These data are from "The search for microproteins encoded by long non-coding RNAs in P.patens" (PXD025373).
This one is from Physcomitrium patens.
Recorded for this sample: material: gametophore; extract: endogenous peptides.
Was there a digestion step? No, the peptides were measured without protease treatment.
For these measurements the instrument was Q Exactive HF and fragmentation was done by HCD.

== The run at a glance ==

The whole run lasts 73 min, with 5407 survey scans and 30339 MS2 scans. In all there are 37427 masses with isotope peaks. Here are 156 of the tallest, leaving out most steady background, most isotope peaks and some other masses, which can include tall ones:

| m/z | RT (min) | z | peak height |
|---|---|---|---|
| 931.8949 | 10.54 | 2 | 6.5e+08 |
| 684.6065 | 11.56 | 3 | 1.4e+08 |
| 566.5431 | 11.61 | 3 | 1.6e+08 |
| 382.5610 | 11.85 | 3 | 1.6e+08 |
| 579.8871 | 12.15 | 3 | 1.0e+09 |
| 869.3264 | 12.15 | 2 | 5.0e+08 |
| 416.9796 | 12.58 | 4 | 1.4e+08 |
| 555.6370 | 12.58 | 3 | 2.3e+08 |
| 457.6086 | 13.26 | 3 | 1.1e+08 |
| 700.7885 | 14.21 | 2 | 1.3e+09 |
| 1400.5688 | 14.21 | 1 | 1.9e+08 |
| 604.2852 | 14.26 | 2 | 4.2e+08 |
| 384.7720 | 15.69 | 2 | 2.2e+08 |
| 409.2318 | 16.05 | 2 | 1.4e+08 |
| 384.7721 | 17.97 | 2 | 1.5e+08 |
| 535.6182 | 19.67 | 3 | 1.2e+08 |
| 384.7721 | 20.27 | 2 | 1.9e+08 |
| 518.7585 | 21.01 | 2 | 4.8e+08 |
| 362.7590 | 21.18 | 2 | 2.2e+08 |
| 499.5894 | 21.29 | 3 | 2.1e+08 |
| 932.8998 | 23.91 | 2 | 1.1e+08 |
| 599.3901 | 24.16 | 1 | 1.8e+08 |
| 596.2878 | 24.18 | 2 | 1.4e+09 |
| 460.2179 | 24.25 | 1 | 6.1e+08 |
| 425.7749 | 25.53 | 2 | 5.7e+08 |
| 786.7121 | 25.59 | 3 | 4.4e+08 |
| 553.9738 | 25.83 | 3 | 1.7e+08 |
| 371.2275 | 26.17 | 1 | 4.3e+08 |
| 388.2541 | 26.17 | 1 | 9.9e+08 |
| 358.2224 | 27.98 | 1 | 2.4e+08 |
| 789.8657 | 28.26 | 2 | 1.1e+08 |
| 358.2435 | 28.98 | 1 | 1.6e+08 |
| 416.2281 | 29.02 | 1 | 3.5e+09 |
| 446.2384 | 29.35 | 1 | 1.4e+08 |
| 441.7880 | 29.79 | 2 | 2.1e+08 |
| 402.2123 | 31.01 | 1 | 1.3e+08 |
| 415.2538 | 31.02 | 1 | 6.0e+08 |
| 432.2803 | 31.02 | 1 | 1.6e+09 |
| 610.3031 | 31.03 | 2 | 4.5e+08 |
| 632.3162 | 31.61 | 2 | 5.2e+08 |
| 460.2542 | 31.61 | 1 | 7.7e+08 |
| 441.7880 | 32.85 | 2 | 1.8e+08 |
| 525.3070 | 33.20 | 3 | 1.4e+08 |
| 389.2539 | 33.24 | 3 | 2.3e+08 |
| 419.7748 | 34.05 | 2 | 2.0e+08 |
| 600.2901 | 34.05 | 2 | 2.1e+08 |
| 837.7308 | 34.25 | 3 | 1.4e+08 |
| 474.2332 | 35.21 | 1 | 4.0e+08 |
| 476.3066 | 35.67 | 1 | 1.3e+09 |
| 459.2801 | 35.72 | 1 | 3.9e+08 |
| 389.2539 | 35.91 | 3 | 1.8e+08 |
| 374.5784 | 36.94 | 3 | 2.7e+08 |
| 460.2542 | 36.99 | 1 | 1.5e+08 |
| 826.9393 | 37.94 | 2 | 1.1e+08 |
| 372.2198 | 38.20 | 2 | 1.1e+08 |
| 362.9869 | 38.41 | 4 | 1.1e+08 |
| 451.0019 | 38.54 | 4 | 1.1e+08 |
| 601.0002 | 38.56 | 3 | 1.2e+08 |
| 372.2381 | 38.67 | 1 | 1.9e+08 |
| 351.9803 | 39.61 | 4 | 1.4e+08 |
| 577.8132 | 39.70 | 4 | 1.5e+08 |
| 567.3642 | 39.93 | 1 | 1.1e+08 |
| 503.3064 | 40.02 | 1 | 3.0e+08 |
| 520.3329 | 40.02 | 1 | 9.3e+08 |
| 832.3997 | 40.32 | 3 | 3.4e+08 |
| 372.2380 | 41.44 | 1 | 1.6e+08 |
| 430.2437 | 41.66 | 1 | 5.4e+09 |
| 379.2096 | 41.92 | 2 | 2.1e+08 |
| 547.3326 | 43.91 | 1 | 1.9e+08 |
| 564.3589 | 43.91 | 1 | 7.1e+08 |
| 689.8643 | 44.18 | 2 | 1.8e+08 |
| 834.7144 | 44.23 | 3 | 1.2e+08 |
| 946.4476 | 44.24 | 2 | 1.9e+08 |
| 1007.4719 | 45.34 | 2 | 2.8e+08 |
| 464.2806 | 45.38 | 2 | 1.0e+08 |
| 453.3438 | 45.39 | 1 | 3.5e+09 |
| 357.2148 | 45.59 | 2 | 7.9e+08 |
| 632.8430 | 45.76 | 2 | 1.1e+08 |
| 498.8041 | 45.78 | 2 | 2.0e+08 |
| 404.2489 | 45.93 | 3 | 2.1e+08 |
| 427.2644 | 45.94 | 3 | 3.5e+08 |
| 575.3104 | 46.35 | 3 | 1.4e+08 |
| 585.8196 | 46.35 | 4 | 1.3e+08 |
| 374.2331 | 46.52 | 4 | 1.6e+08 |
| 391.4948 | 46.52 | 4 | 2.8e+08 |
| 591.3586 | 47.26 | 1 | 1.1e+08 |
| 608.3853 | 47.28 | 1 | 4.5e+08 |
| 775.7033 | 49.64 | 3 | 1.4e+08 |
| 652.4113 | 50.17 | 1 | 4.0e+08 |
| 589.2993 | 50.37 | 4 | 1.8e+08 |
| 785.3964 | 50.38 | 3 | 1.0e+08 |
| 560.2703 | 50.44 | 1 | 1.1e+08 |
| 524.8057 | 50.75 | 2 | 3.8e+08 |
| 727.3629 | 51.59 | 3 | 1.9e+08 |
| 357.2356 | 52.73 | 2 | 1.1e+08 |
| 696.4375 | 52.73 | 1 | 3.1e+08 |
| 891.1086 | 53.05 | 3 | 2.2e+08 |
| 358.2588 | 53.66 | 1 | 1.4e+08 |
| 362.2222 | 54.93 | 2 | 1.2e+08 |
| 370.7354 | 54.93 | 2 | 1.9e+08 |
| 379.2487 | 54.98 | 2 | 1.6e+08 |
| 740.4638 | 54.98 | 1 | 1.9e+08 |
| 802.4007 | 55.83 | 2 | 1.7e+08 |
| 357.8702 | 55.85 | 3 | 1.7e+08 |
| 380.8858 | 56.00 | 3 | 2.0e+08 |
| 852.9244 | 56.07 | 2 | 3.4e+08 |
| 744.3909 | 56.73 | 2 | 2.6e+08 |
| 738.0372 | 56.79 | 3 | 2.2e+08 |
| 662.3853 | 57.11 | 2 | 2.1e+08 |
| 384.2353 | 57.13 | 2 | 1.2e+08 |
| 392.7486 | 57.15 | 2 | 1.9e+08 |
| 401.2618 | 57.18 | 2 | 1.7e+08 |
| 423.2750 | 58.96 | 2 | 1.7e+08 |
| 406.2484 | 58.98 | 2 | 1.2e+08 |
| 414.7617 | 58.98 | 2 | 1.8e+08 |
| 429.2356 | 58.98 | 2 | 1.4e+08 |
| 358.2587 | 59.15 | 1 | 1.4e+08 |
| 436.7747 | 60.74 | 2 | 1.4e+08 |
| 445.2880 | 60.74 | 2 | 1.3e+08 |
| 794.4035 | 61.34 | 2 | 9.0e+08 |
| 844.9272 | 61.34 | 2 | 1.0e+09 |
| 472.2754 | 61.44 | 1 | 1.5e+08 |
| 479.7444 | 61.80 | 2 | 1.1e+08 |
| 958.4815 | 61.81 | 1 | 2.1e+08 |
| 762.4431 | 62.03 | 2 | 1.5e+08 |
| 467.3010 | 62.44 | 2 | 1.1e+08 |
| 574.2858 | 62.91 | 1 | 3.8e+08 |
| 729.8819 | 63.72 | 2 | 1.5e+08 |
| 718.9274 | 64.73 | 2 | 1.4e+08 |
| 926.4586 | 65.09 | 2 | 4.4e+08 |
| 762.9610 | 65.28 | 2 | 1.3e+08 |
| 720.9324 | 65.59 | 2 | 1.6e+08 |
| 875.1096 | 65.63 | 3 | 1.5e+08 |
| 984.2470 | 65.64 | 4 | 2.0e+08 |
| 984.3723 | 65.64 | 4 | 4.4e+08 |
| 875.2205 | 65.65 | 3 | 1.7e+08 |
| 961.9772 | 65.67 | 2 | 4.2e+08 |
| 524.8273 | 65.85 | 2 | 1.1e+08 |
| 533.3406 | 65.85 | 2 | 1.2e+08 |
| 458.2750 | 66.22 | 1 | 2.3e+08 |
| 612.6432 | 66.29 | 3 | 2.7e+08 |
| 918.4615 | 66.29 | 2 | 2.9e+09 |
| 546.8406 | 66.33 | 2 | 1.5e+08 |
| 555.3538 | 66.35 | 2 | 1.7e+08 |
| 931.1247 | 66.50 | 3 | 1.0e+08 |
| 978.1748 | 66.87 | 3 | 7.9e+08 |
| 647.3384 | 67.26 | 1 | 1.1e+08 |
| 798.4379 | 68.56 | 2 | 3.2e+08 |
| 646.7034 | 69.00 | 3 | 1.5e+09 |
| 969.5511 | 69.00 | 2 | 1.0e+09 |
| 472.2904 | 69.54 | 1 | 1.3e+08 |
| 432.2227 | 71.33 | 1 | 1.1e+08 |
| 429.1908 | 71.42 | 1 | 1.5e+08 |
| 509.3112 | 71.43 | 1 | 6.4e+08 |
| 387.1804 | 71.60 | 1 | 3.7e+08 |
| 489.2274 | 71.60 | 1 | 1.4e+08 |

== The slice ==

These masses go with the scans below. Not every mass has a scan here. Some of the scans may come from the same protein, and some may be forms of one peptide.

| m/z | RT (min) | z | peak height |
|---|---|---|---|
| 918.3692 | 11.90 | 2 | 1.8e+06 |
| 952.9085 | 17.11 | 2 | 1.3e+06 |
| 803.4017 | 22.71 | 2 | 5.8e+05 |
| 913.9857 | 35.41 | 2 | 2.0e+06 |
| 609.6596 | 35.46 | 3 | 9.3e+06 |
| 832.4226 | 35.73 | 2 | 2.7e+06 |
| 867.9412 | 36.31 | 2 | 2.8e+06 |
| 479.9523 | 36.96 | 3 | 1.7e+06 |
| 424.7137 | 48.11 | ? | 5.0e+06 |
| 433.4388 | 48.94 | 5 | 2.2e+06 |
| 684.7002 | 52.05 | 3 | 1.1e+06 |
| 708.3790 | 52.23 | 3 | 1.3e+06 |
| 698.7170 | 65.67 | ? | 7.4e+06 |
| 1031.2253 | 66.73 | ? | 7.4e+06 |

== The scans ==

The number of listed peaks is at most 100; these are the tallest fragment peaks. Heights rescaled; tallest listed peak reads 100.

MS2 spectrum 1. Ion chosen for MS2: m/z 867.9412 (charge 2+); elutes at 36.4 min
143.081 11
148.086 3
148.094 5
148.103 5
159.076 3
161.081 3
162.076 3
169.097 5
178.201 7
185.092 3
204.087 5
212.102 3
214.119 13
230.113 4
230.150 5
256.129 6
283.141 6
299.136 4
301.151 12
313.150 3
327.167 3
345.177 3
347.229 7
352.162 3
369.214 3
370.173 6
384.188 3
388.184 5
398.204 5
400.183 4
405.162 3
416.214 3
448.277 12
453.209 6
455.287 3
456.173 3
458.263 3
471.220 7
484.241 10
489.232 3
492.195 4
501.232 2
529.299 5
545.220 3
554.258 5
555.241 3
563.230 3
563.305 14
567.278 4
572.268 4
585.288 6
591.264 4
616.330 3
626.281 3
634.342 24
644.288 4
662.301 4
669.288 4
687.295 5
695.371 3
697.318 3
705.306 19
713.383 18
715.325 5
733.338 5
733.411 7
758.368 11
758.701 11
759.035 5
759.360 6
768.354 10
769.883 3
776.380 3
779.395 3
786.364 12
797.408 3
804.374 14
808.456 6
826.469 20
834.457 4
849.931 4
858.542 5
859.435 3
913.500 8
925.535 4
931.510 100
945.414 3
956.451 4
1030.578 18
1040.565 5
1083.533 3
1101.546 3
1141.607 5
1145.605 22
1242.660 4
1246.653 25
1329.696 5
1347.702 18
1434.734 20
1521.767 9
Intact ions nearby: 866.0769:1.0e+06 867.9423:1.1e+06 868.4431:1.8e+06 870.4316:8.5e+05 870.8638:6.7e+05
Fragment assignments: 347.229 y3 +KLS | 448.277 y4 +T | 563.305 y5 +D | 634.342 y6 +A | 733.411 y7 +V | 834.457 y8 +T | 931.510 y9 +P | 1030.578 y10 +V | 1145.605 y11 +D | 1246.653 y12 +T | 1347.702 y13 +T | 1434.734 y14 +S | 1521.767 y15 +S | 143.081 b2 +AA | 214.119 b3 +A | 301.151 b4 +S | 388.184 b5 +S | 489.232 b6 +T | 705.306 b8 +TD | 804.374 b9 +V | 1101.546 b12 +PTV | 616.330 y6-H2O | 913.500 y9-H2O | 1329.696 y13-H2O | 283.141 b4-H2O | 370.173 b5-H2O | 471.220 b6-H2O | 572.268 b7-H2O | 687.295 b8-H2O | 786.364 b9-H2O | 1083.533 b12-H2O | 776.380 a9 | 859.435 prec-NH3++ | 159.076 int AS | 212.102 int AAS-H2O | 230.113 int AAS | 230.150 int TK | 327.167 int DTK-H2O | 345.177 int DTK | 369.214 int PTVA | 405.162 int STTD | 416.214 int ADTK | 458.263 int DTKL | 484.241 int PTVAD | 585.288 int PTVADT
Sequences that fit:
1) AAASSTTDVPTVADTKLS	99%
From: Uncharacterized protein (LOC112295984, A0A7I4BN30)

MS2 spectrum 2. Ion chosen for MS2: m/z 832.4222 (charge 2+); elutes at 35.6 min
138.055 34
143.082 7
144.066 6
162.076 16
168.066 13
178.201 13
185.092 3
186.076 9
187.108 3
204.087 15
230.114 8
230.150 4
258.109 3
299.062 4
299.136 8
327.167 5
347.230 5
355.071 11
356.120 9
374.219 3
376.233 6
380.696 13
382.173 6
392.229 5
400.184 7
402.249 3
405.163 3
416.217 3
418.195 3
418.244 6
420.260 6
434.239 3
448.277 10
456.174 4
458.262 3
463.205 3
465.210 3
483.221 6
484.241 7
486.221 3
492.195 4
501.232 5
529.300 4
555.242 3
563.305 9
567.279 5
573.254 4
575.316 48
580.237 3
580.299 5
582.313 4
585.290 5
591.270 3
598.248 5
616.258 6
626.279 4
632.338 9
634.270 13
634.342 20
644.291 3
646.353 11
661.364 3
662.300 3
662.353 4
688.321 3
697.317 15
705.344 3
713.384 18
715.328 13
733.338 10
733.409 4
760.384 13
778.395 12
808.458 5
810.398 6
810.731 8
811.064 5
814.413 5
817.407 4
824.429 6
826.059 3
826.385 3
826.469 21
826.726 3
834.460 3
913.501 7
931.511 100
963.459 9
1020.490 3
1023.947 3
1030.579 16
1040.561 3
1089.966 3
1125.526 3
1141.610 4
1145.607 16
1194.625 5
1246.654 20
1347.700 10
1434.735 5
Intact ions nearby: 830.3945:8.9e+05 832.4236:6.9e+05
Against scan 1, this peptide measures about 71.04 Da lighter. Shared peaks include that scan's y7, y8, y9, y10, y11, y12, y13 and y14. Moved by the same mass: that scan's b4 to 230.114 (b3 here), b6 to 418.195 (b5 here), b8 to 634.270 (b7 here), b9 to 733.338 (b8 here).
Fragment assignments: 347.230 y3 +KLS | 448.277 y4 +T | 563.305 y5 +D | 634.342 y6 +A | 733.409 y7 +V | 834.460 y8 +T | 931.511 y9 +P | 1030.579 y10 +V | 1145.607 y11 +D | 1246.654 y12 +T | 1347.700 y13 +T | 1434.735 y14 +S | 143.082 b2 +AA | 230.114 b3 +S | 418.195 b5 +ST | 634.270 b7 +TD | 733.338 b8 +V | 913.501 y9-H2O | 299.136 b4-H2O | 400.184 b5-H2O | 501.232 b6-H2O | 616.258 b7-H2O | 715.328 b8-H2O | 705.344 a8 | 405.163 int STTD | 416.217 int ADTK | 458.262 int DTKL | 484.241 int PTVAD | 585.290 int PTVADT
Sequences that fit:
1) AASSTTDVPTVADTKLS	99%
From: Uncharacterized protein (LOC112295984, A0A7I4BN30)

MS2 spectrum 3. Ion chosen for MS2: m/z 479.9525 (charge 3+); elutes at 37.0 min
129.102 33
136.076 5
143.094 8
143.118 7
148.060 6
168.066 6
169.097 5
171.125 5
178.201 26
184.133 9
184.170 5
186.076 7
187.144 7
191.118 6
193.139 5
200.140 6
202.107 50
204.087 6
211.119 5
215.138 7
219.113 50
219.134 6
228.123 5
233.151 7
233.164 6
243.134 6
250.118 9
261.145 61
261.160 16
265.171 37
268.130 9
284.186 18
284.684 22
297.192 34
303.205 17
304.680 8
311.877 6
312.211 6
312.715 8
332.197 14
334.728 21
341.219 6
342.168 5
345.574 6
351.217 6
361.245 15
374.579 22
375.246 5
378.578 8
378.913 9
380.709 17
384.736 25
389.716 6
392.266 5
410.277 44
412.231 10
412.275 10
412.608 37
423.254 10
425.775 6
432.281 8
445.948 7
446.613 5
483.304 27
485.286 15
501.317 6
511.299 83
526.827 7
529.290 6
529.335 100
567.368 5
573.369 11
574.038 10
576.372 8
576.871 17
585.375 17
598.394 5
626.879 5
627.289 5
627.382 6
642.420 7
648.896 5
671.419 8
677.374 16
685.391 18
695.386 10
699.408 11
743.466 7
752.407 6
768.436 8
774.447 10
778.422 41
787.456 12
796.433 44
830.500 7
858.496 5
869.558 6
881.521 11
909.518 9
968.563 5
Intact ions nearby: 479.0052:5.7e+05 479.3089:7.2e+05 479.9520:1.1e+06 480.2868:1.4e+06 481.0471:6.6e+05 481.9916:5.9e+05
Fragment assignments: 233.151 y2 +LT | 361.245 y3 +K | 432.281 y4 +A | 529.335 y5 +P | 265.171 y5++ | 642.420 y6 +L | 743.466 y7 +T | 830.500 y8 +S | 412.231 b4 | 511.299 b5 +V | 304.680 b6++ +P | 695.386 b7 +S | 796.433 b8 +T | 909.518 b9 +L | 215.138 y2-H2O | 211.119 b2-NH3 | 677.374 b7-H2O | 778.422 b8-H2O | 389.716 b8-H2O++ | 483.304 a5 | 768.436 a8 | 881.521 a9 | 297.192 int PAK | 410.277 int LPAK
Sequences that fit:
1) ARPSVPSTLPAKLT	99%
From: ATP synthase F1 complex delta/epsilon subunit N-terminal domain-containing protein (LOC112281915, A0A2K1KQR0)

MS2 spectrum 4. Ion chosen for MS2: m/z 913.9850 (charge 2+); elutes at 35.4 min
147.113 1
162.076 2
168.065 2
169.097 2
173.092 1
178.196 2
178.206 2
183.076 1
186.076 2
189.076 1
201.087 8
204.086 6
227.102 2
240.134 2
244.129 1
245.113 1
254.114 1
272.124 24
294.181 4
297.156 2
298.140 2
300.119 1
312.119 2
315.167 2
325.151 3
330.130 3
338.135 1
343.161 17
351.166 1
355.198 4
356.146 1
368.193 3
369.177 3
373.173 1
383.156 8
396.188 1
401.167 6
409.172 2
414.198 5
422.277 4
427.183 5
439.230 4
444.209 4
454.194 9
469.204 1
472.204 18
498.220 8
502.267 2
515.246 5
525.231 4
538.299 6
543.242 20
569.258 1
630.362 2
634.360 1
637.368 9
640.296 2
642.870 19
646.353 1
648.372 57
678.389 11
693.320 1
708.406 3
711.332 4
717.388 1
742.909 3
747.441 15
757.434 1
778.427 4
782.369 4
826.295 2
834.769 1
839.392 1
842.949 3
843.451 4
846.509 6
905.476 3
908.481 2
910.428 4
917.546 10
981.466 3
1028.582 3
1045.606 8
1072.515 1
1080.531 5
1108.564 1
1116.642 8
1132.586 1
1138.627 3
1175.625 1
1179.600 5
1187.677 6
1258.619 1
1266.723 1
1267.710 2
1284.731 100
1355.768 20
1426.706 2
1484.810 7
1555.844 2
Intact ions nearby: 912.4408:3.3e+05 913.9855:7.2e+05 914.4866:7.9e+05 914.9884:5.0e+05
Fragment assignments: 147.113 y1 +K | 294.181 y2 +F | 422.277 y3 +K | 648.372 y5 +PE | 747.441 y6 +V | 846.509 y7 +V | 917.546 y8 +A | 1045.606 y9 +Q | 1116.642 y10 +A | 1187.677 y11 +A | 1284.731 y12 +P | 642.870 y12++ | 1355.768 y13 +A | 678.389 y13++ | 1484.810 y14 +E | 742.909 y14++ | 1555.844 y15 +A | 778.427 y15++ | 842.949 y16++ +E | 272.124 b3 +AAE | 343.161 b4 +A | 472.204 b5 +E | 543.242 b6 +A | 640.296 b7 +P | 711.332 b8 +A | 782.369 b9 +A | 910.428 b10 +Q | 981.466 b11 +A | 1080.531 b12 +V | 1179.600 b13 +V | 630.362 y5-H2O | 1028.582 y9-NH3 | 1266.723 y12-H2O | 1267.710 y12-NH3 | 634.360 y12-NH3++ | 254.114 b3-H2O | 325.151 b4-H2O | 454.194 b5-H2O | 525.231 b6-H2O | 693.320 b8-H2O | 244.129 a3 | 315.167 a4 | 444.209 a5 | 515.246 a6 | 905.476 prec-NH3++ | 169.097 int AP | 173.092 int AE-CO | 183.076 int AE-H2O | 201.087 int AE | 227.102 int PE | 240.134 int APA | 298.140 int EAP | 312.119 int EAE-H2O | 330.130 int EAE | 355.198 int PEK | 368.193 int PAAQ | 369.177 int AEAP | 401.167 int AEAE | 439.230 int PAAQA | 502.267 int PEKF | 538.299 int PAAQAV | 843.451 y16++ M+1
Sequences that fit:
1) AAEAEAPAAQAVVPEKFK	99%
From: ATP synthase F1 complex delta/epsilon subunit N-terminal domain-containing protein (LOC112281915, A0A2K1KQR0)

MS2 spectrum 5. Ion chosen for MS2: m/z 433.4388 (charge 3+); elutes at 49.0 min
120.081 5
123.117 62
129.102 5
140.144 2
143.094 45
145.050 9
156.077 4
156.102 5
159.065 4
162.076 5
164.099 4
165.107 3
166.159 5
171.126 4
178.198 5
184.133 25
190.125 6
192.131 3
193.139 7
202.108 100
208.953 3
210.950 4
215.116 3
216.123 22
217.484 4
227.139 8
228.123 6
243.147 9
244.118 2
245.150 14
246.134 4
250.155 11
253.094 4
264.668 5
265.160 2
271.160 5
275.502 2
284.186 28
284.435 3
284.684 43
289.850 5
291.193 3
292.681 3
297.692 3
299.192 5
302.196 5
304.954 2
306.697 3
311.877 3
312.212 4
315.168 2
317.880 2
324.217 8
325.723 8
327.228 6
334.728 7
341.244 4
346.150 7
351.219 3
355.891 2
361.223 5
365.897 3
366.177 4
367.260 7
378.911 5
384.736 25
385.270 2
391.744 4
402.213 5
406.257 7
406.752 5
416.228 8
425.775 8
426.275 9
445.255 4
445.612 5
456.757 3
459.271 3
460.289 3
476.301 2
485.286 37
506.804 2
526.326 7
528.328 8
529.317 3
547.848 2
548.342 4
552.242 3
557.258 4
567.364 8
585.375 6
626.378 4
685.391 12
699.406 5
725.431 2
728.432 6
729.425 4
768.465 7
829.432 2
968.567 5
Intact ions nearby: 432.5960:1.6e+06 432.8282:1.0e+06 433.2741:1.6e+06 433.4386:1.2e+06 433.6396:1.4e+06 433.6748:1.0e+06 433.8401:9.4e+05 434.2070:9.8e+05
Fragment assignments: none made
Sequences that fit: unassigned

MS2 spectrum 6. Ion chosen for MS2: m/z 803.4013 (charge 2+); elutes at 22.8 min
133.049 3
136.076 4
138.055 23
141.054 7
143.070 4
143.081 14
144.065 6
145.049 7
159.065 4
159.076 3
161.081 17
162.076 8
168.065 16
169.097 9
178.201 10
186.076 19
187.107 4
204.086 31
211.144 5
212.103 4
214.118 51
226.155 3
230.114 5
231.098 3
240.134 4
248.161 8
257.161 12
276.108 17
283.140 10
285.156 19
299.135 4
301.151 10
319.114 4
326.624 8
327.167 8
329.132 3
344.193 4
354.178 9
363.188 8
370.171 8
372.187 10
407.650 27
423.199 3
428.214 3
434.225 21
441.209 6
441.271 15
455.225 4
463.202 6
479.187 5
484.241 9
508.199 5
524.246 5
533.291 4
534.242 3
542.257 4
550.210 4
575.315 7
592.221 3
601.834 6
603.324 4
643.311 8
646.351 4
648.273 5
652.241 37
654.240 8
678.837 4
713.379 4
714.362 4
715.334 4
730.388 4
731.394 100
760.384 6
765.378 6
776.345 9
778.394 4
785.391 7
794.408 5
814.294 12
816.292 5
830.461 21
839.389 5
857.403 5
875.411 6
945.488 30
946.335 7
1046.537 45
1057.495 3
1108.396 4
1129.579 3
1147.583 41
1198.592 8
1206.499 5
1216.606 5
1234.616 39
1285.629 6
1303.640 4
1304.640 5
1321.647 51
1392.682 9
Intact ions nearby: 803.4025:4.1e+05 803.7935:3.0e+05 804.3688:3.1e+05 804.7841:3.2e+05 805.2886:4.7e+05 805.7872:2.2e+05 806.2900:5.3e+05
Fragment assignments: 248.161 y2 +TK | 363.188 y3 +D | 434.225 y4 +A | 533.291 y5 +V | 731.394 y7 +PT | 830.461 y8 +V | 945.488 y9 +D | 1046.537 y10 +T | 1147.583 y11 +T | 1234.616 y12 +S | 1321.647 y13 +S | 1392.682 y14 +A | 143.081 b2 +AA | 214.118 b3 +A | 285.156 b4 +A | 372.187 b5 +S | 776.345 b9 | 875.411 b10 +V | 713.379 y7-H2O | 714.362 y7-NH3 | 1129.579 y11-H2O | 1216.606 y12-H2O | 1303.640 y13-H2O | 354.178 b5-H2O | 441.209 b6-H2O | 542.257 b7-H2O | 857.403 b10-H2O | 257.161 a4 | 344.193 a5 | 159.076 int AS | 212.103 int AAS-H2O | 230.114 int AAS | 301.151 int AAAS | 484.241 int PTVAD | 1304.640 y13-H2O M+1
Sequences that fit:
1) AAAASSTTDVPTVADTK	99%
From: Uncharacterized protein (LOC112295984, A0A7I4BN30)

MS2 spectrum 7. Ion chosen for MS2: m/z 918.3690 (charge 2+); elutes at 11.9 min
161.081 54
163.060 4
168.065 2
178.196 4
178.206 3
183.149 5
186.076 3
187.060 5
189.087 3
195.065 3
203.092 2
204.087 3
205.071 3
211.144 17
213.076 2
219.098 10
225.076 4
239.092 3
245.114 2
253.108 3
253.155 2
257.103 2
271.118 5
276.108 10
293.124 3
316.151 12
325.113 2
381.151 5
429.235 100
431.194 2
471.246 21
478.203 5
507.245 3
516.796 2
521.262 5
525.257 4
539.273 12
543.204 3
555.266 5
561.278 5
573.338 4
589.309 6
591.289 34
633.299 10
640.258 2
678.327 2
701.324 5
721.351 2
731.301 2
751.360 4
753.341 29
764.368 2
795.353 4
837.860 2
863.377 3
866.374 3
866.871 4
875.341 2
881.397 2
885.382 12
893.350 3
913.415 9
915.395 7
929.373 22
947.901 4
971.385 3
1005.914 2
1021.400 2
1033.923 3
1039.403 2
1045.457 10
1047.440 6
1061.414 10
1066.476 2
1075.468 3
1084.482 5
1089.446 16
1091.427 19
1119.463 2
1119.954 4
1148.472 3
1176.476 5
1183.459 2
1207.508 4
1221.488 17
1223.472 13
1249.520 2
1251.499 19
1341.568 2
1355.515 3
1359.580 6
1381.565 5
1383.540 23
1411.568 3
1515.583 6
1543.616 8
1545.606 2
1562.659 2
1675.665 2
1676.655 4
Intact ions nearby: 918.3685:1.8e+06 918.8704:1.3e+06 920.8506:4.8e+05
Fragment assignments: none made
Sequences that fit: unidentified

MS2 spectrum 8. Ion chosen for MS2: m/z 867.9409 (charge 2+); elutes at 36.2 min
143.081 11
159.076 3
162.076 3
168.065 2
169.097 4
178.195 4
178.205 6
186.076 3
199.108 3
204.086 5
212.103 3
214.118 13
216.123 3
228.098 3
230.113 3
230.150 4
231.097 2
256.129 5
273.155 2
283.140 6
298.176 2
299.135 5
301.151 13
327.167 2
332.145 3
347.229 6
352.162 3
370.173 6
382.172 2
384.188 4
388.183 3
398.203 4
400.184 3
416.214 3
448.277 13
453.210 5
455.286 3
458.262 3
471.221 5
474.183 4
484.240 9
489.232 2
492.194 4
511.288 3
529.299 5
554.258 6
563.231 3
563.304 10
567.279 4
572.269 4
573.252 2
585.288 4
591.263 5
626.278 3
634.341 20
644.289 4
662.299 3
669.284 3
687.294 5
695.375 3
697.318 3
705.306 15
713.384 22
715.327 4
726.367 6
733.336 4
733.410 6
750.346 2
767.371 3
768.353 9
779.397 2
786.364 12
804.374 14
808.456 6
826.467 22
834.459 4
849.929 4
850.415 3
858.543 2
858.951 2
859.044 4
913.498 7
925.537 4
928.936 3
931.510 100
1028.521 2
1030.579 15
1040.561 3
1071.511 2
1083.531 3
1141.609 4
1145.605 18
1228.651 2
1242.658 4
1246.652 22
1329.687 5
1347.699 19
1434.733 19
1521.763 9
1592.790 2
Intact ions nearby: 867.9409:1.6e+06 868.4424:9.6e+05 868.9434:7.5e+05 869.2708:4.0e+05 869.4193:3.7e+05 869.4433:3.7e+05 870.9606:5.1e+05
The same precursor as scan 1 and at about the same time. Shared peaks include scan 1's y8, y9, y10, y11, y12, y13, y14 and y15.
Fragment assignments: 347.229 y3 +KLS | 448.277 y4 +T | 563.304 y5 +D | 634.341 y6 +A | 733.410 y7 +V | 834.459 y8 +T | 931.510 y9 +P | 1030.579 y10 +V | 1145.605 y11 +D | 1246.652 y12 +T | 1347.699 y13 +T | 1434.733 y14 +S | 1521.763 y15 +S | 1592.790 y16 +A | 143.081 b2 +AA | 214.118 b3 +A | 301.151 b4 +S | 388.183 b5 +S | 489.232 b6 +T | 705.306 b8 +TD | 804.374 b9 +V | 913.498 y9-H2O | 1228.651 y12-H2O | 1329.687 y13-H2O | 283.140 b4-H2O | 370.173 b5-H2O | 471.221 b6-H2O | 572.269 b7-H2O | 687.294 b8-H2O | 786.364 b9-H2O | 1083.531 b12-H2O | 273.155 a4 | 159.076 int AS | 199.108 int PT | 212.103 int AAS-H2O | 230.113 int AAS | 230.150 int TK | 298.176 int VPT | 416.214 int ADTK | 458.262 int DTKL | 484.240 int PTVAD | 585.288 int PTVADT
Sequences that fit:
1) AAASSTTDVPTVADTKLS	99%
From: Uncharacterized protein (LOC112295984, A0A7I4BN30)

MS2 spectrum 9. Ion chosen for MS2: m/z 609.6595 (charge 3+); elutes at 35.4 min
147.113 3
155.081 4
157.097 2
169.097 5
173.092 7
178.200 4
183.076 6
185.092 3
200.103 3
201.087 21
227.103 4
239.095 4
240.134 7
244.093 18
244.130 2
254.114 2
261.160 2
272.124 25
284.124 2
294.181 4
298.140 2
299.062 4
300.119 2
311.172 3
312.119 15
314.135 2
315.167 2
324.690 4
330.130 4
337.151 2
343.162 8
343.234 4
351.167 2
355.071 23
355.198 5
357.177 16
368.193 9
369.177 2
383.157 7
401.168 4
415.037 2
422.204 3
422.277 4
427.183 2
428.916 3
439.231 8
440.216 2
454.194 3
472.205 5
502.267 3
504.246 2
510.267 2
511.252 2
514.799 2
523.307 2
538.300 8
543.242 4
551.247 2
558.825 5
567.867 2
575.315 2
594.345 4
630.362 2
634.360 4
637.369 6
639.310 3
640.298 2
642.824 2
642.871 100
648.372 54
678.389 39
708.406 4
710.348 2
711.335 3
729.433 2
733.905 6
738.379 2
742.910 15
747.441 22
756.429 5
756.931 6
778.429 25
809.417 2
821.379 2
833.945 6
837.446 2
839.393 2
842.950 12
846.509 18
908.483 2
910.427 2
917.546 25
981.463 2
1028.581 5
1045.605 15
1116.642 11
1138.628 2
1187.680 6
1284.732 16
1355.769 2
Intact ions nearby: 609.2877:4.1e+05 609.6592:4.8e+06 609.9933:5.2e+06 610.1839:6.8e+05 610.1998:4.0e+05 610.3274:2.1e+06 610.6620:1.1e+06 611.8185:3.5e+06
Same neutral mass as scan 4, at another charge and at about the same time. Shared peaks include that scan's y11, y12, y12++, y13, y13++, y14++, y15++ and y16++.
Fragment assignments: 147.113 y1 +K | 294.181 y2 +F | 422.277 y3 +K | 648.372 y5 +PE | 324.690 y5++ | 747.441 y6 +V | 846.509 y7 +V | 917.546 y8 +A | 1045.605 y9 +Q | 523.307 y9++ | 1116.642 y10 +A | 558.825 y10++ | 1187.680 y11 +A | 594.345 y11++ | 1284.732 y12 +P | 642.871 y12++ | 1355.769 y13 +A | 678.389 y13++ | 742.910 y14++ +E | 778.429 y15++ +A | 842.950 y16++ +E | 272.124 b3 +AAE | 343.162 b4 +A | 472.205 b5 +E | 543.242 b6 +A | 640.298 b7 +P | 711.335 b8 +A | 910.427 b10 +AQ | 981.463 b11 +A | 630.362 y5-H2O | 729.433 y6-H2O | 1028.581 y9-NH3 | 514.799 y9-NH3++ | 634.360 y12-NH3++ | 733.905 y14-H2O++ | 833.945 y16-H2O++ | 254.114 b3-H2O | 454.194 b5-H2O | 244.130 a3 | 315.167 a4 | 169.097 int AP | 173.092 int AE-CO | 183.076 int AE-H2O | 200.103 int AQ | 201.087 int AE | 227.103 int PE | 240.134 int APA | 298.140 int EAP | 311.172 int APAA | 312.119 int EAE-H2O | 330.130 int EAE | 355.198 int PEK | 368.193 int PAAQ | 369.177 int AEAP | 401.168 int AEAE | 439.231 int PAAQA | 502.267 int PEKF | 538.300 int PAAQAV
Sequences that fit:
1) AAEAEAPAAQAVVPEKFK	99%
From: ATP synthase F1 complex delta/epsilon subunit N-terminal domain-containing protein (LOC112281915, A0A2K1KQR0)

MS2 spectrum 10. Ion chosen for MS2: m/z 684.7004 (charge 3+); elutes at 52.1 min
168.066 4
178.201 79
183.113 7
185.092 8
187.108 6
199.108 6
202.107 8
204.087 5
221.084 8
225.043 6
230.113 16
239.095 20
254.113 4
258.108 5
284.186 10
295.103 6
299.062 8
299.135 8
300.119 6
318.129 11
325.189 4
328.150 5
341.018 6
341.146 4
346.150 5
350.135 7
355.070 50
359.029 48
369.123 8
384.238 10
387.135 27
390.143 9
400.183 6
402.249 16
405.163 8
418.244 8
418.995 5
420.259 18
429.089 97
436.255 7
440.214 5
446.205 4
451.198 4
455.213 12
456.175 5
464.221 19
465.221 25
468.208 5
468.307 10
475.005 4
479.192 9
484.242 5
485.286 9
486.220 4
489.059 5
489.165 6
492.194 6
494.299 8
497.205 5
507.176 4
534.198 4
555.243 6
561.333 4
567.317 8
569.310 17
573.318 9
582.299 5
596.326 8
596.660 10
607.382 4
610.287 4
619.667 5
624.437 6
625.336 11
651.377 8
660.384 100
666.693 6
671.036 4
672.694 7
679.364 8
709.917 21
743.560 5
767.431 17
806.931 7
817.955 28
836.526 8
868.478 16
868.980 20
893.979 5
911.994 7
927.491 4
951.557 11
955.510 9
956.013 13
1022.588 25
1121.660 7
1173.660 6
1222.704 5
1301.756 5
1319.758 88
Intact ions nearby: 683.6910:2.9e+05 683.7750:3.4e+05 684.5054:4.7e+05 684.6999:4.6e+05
Against scan 2, this peptide measures about 388.25 Da heavier. Recurring here: scan 2's b3. Moved by the same mass: scan 2's y4 to 836.526 (y7 here), y5 to 951.557 (y8 here), y6 to 1022.588 (y9 here), y7 to 1121.660 (y10 here), y8 to 1222.704 (y11 here).
Fragment assignments: 494.299 y4 | 607.382 y5 +L | 836.526 y7 +TK | 951.557 y8 +D | 1022.588 y9 +A | 1121.660 y10 +V | 561.333 y10++ | 1222.704 y11 +T | 1319.758 y12 +P | 660.384 y12++ | 709.917 y13++ +V | 767.431 y14++ +D | 817.955 y15++ +T | 868.478 y16++ +T | 911.994 y17++ +S | 955.510 y18++ +S | 230.113 b3 +AAS | 1301.756 y12-H2O | 651.377 y12-H2O++ | 299.135 b4-H2O | 400.183 b5-H2O | 300.119 int TTD-H2O | 318.129 int TTD | 405.163 int STTD | 484.242 int PTVAD | 868.980 y16++ M+1 | 956.013 y18++ M+1
Sequences that fit:
1) AASSTTDVPTVADTKLSFIK	99%
From: Uncharacterized protein (LOC112295984, A0A7I4BN30)

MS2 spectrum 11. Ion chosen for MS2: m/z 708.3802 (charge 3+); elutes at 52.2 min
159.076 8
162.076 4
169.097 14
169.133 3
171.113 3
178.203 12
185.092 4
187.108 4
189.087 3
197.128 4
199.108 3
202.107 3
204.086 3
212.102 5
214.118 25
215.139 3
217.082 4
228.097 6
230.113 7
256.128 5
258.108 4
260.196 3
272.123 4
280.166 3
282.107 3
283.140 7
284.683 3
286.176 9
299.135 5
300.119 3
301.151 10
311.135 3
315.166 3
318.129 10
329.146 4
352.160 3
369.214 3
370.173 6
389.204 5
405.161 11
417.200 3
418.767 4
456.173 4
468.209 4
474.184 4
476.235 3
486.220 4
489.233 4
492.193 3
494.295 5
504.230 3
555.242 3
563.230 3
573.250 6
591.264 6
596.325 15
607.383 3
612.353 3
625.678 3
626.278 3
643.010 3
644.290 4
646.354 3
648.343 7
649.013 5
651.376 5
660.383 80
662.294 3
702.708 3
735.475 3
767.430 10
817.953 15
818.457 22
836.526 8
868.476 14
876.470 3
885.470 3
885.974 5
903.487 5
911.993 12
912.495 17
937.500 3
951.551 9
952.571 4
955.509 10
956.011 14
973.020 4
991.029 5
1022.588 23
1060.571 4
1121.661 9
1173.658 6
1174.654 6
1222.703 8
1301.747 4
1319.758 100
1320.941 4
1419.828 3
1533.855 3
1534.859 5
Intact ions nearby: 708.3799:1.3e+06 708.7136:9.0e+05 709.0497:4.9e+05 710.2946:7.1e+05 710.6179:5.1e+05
Compared with scan 10, the neutral mass is about 71.04 Da heavier. The peaks in common include that scan's y11, y12, y12++, y14++, y15++, y16++, y17++ and y18++. Shifted by that mass: that scan's b3 to 301.151 (b4 here).
Fragment assignments: 260.196 y2 +IK | 494.295 y4 +SF | 607.383 y5 +L | 735.475 y6 +K | 836.526 y7 +T | 418.767 y7++ | 951.551 y8 +D | 1022.588 y9 +A | 1121.661 y10 +V | 1222.703 y11 +T | 1319.758 y12 +P | 660.383 y12++ | 1533.855 y14 +DV | 767.430 y14++ | 817.953 y15++ +T | 868.476 y16++ +T | 911.993 y17++ +S | 955.509 y18++ +S | 991.029 y19++ +A | 214.118 b3 +AAA | 301.151 b4 +S | 489.233 b6 +ST | 1301.747 y12-H2O | 651.376 y12-H2O++ | 903.487 y17-NH3++ | 283.140 b4-H2O | 370.173 b5-H2O | 702.708 prec-NH3+++ | 159.076 int AS | 169.133 int VP-CO | 171.113 int VA | 189.087 int ST | 197.128 int VP | 199.108 int PT | 212.102 int AAS-H2O | 217.082 int TD | 230.113 int AAS | 300.119 int TTD-H2O | 318.129 int TTD | 369.214 int PTVA | 405.161 int STTD | 417.200 int TTDV | 818.457 y15++ M+1 | 912.495 y17++ M+1 | 956.011 y18++ M+1 | 1534.859 y14 M+1
Sequences that fit:
1) AAASSTTDVPTVADTKLSFIK	99%
From: Uncharacterized protein (LOC112295984, A0A7I4BN30)

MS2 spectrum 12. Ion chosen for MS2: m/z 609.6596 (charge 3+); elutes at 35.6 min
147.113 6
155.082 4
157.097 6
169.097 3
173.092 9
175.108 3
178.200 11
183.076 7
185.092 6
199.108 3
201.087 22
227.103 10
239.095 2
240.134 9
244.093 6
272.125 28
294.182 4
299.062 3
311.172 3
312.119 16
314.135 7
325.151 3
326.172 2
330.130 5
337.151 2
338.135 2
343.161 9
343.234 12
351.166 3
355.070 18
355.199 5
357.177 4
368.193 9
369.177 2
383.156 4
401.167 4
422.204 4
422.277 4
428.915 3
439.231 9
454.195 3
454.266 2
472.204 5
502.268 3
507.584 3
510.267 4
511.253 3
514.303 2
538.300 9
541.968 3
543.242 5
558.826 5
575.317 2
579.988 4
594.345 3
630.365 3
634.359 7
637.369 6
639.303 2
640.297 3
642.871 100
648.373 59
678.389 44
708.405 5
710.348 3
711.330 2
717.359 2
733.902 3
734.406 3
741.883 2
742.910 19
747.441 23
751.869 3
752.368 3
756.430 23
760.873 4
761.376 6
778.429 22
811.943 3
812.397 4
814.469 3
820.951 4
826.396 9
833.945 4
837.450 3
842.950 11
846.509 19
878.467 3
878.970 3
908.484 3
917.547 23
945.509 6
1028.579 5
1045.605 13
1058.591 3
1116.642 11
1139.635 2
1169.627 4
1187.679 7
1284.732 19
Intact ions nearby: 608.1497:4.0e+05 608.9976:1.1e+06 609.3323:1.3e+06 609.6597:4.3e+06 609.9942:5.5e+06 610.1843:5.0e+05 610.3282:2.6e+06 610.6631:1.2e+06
The same precursor as scan 9 and at about the same time. Shared peaks include scan 9's y11, y11++, y12, y12++, y13++, y14++, y15++ and y16++.
Fragment assignments: 147.113 y1 +K | 294.182 y2 +F | 422.277 y3 +K | 648.373 y5 +PE | 747.441 y6 +V | 846.509 y7 +V | 917.547 y8 +A | 1045.605 y9 +Q | 1116.642 y10 +A | 558.826 y10++ | 1187.679 y11 +A | 594.345 y11++ | 1284.732 y12 +P | 642.871 y12++ | 678.389 y13++ +A | 742.910 y14++ +E | 778.429 y15++ +A | 842.950 y16++ +E | 878.467 y17++ +A | 272.125 b3 +AAE | 343.161 b4 +A | 472.204 b5 +E | 543.242 b6 +A | 640.297 b7 +P | 711.330 b8 +A | 630.365 y5-H2O | 1028.579 y9-NH3 | 514.303 y9-H2O++ | 634.359 y12-NH3++ | 733.902 y14-H2O++ | 833.945 y16-H2O++ | 325.151 b4-H2O | 454.195 b5-H2O | 169.097 int AP | 173.092 int AE-CO | 183.076 int AE-H2O | 199.108 int PE-CO | 201.087 int AE | 227.103 int PE | 240.134 int APA | 311.172 int APAA | 312.119 int EAE-H2O | 326.172 int VPE | 330.130 int EAE | 355.199 int PEK | 368.193 int PAAQ | 369.177 int AEAP | 401.167 int AEAE | 439.231 int PAAQA | 454.266 int VPEK | 502.268 int PEKF | 538.300 int PAAQAV | 734.406 y14-H2O++ M+1 | 878.970 y17++ M+1
Sequences that fit:
1) AAEAEAPAAQAVVPEKFK	99%
From: ATP synthase F1 complex delta/epsilon subunit N-terminal domain-containing protein (LOC112281915, A0A2K1KQR0)

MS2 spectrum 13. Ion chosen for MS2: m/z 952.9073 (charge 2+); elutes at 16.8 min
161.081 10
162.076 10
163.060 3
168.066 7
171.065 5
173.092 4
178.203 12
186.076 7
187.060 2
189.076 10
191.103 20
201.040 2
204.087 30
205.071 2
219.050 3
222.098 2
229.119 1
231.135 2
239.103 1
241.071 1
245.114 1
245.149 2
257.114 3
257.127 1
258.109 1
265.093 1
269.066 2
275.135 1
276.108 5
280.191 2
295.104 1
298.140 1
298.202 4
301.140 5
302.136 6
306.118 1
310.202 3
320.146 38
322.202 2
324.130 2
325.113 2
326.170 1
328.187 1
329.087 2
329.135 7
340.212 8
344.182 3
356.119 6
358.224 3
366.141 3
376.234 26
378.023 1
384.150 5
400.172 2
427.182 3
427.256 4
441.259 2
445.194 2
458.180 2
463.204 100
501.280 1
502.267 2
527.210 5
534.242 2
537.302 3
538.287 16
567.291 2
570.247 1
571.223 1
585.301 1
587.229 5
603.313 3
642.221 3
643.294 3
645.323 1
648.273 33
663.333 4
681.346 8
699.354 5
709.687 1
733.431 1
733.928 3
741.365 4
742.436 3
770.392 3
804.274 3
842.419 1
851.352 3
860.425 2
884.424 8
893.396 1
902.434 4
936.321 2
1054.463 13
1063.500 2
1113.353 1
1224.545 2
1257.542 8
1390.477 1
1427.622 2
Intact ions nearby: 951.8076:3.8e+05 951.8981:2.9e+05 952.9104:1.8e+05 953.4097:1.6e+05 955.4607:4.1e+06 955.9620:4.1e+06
Fragment assignments: none made
Sequences that fit: no reliable match

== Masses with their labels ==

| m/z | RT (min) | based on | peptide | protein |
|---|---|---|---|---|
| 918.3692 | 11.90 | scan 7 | unassigned | - |
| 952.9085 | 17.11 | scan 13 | unassigned | - |
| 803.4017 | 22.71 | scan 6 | AAAASSTTDVPTVADTK | Uncharacterized protein (A0A7I4BN30) |
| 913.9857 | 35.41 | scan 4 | AAEAEAPAAQAVVPEKFK | ATP synthase F1 complex delta/epsilon subunit N-terminal domain-containing protein (A0A2K1KQR0) |
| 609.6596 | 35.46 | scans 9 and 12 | AAEAEAPAAQAVVPEKFK | ATP synthase F1 complex delta/epsilon subunit N-terminal domain-containing protein (A0A2K1KQR0) |
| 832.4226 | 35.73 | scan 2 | AASSTTDVPTVADTKLS | Uncharacterized protein (A0A7I4BN30) |
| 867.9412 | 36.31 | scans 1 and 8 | AAASSTTDVPTVADTKLS | Uncharacterized protein (A0A7I4BN30) |
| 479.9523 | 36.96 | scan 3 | ARPSVPSTLPAKLT | ATP synthase F1 complex delta/epsilon subunit N-terminal domain-containing protein (A0A2K1KQR0) |
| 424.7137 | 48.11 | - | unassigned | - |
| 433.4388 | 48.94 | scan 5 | unassigned | - |
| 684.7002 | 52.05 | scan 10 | AASSTTDVPTVADTKLSFIK | Uncharacterized protein (A0A7I4BN30) |
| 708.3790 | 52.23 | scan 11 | AAASSTTDVPTVADTKLSFIK | Uncharacterized protein (A0A7I4BN30) |
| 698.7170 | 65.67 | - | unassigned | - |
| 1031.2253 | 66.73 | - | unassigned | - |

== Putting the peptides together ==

- Scans 1, 2, 6, 8, 10 and 11: 5 peptides of Uncharacterized protein (LOC112295984, A0A7I4BN30). These scans cover residues 67-88 of its 337 residues.
- Scans 3, 4, 9 and 12: 2 peptides of ATP synthase F1 complex delta/epsilon subunit N-terminal domain-containing protein (LOC112281915, A0A2K1KQR0). These scans cover residues 26-43 and 65-78 of its 209 residues.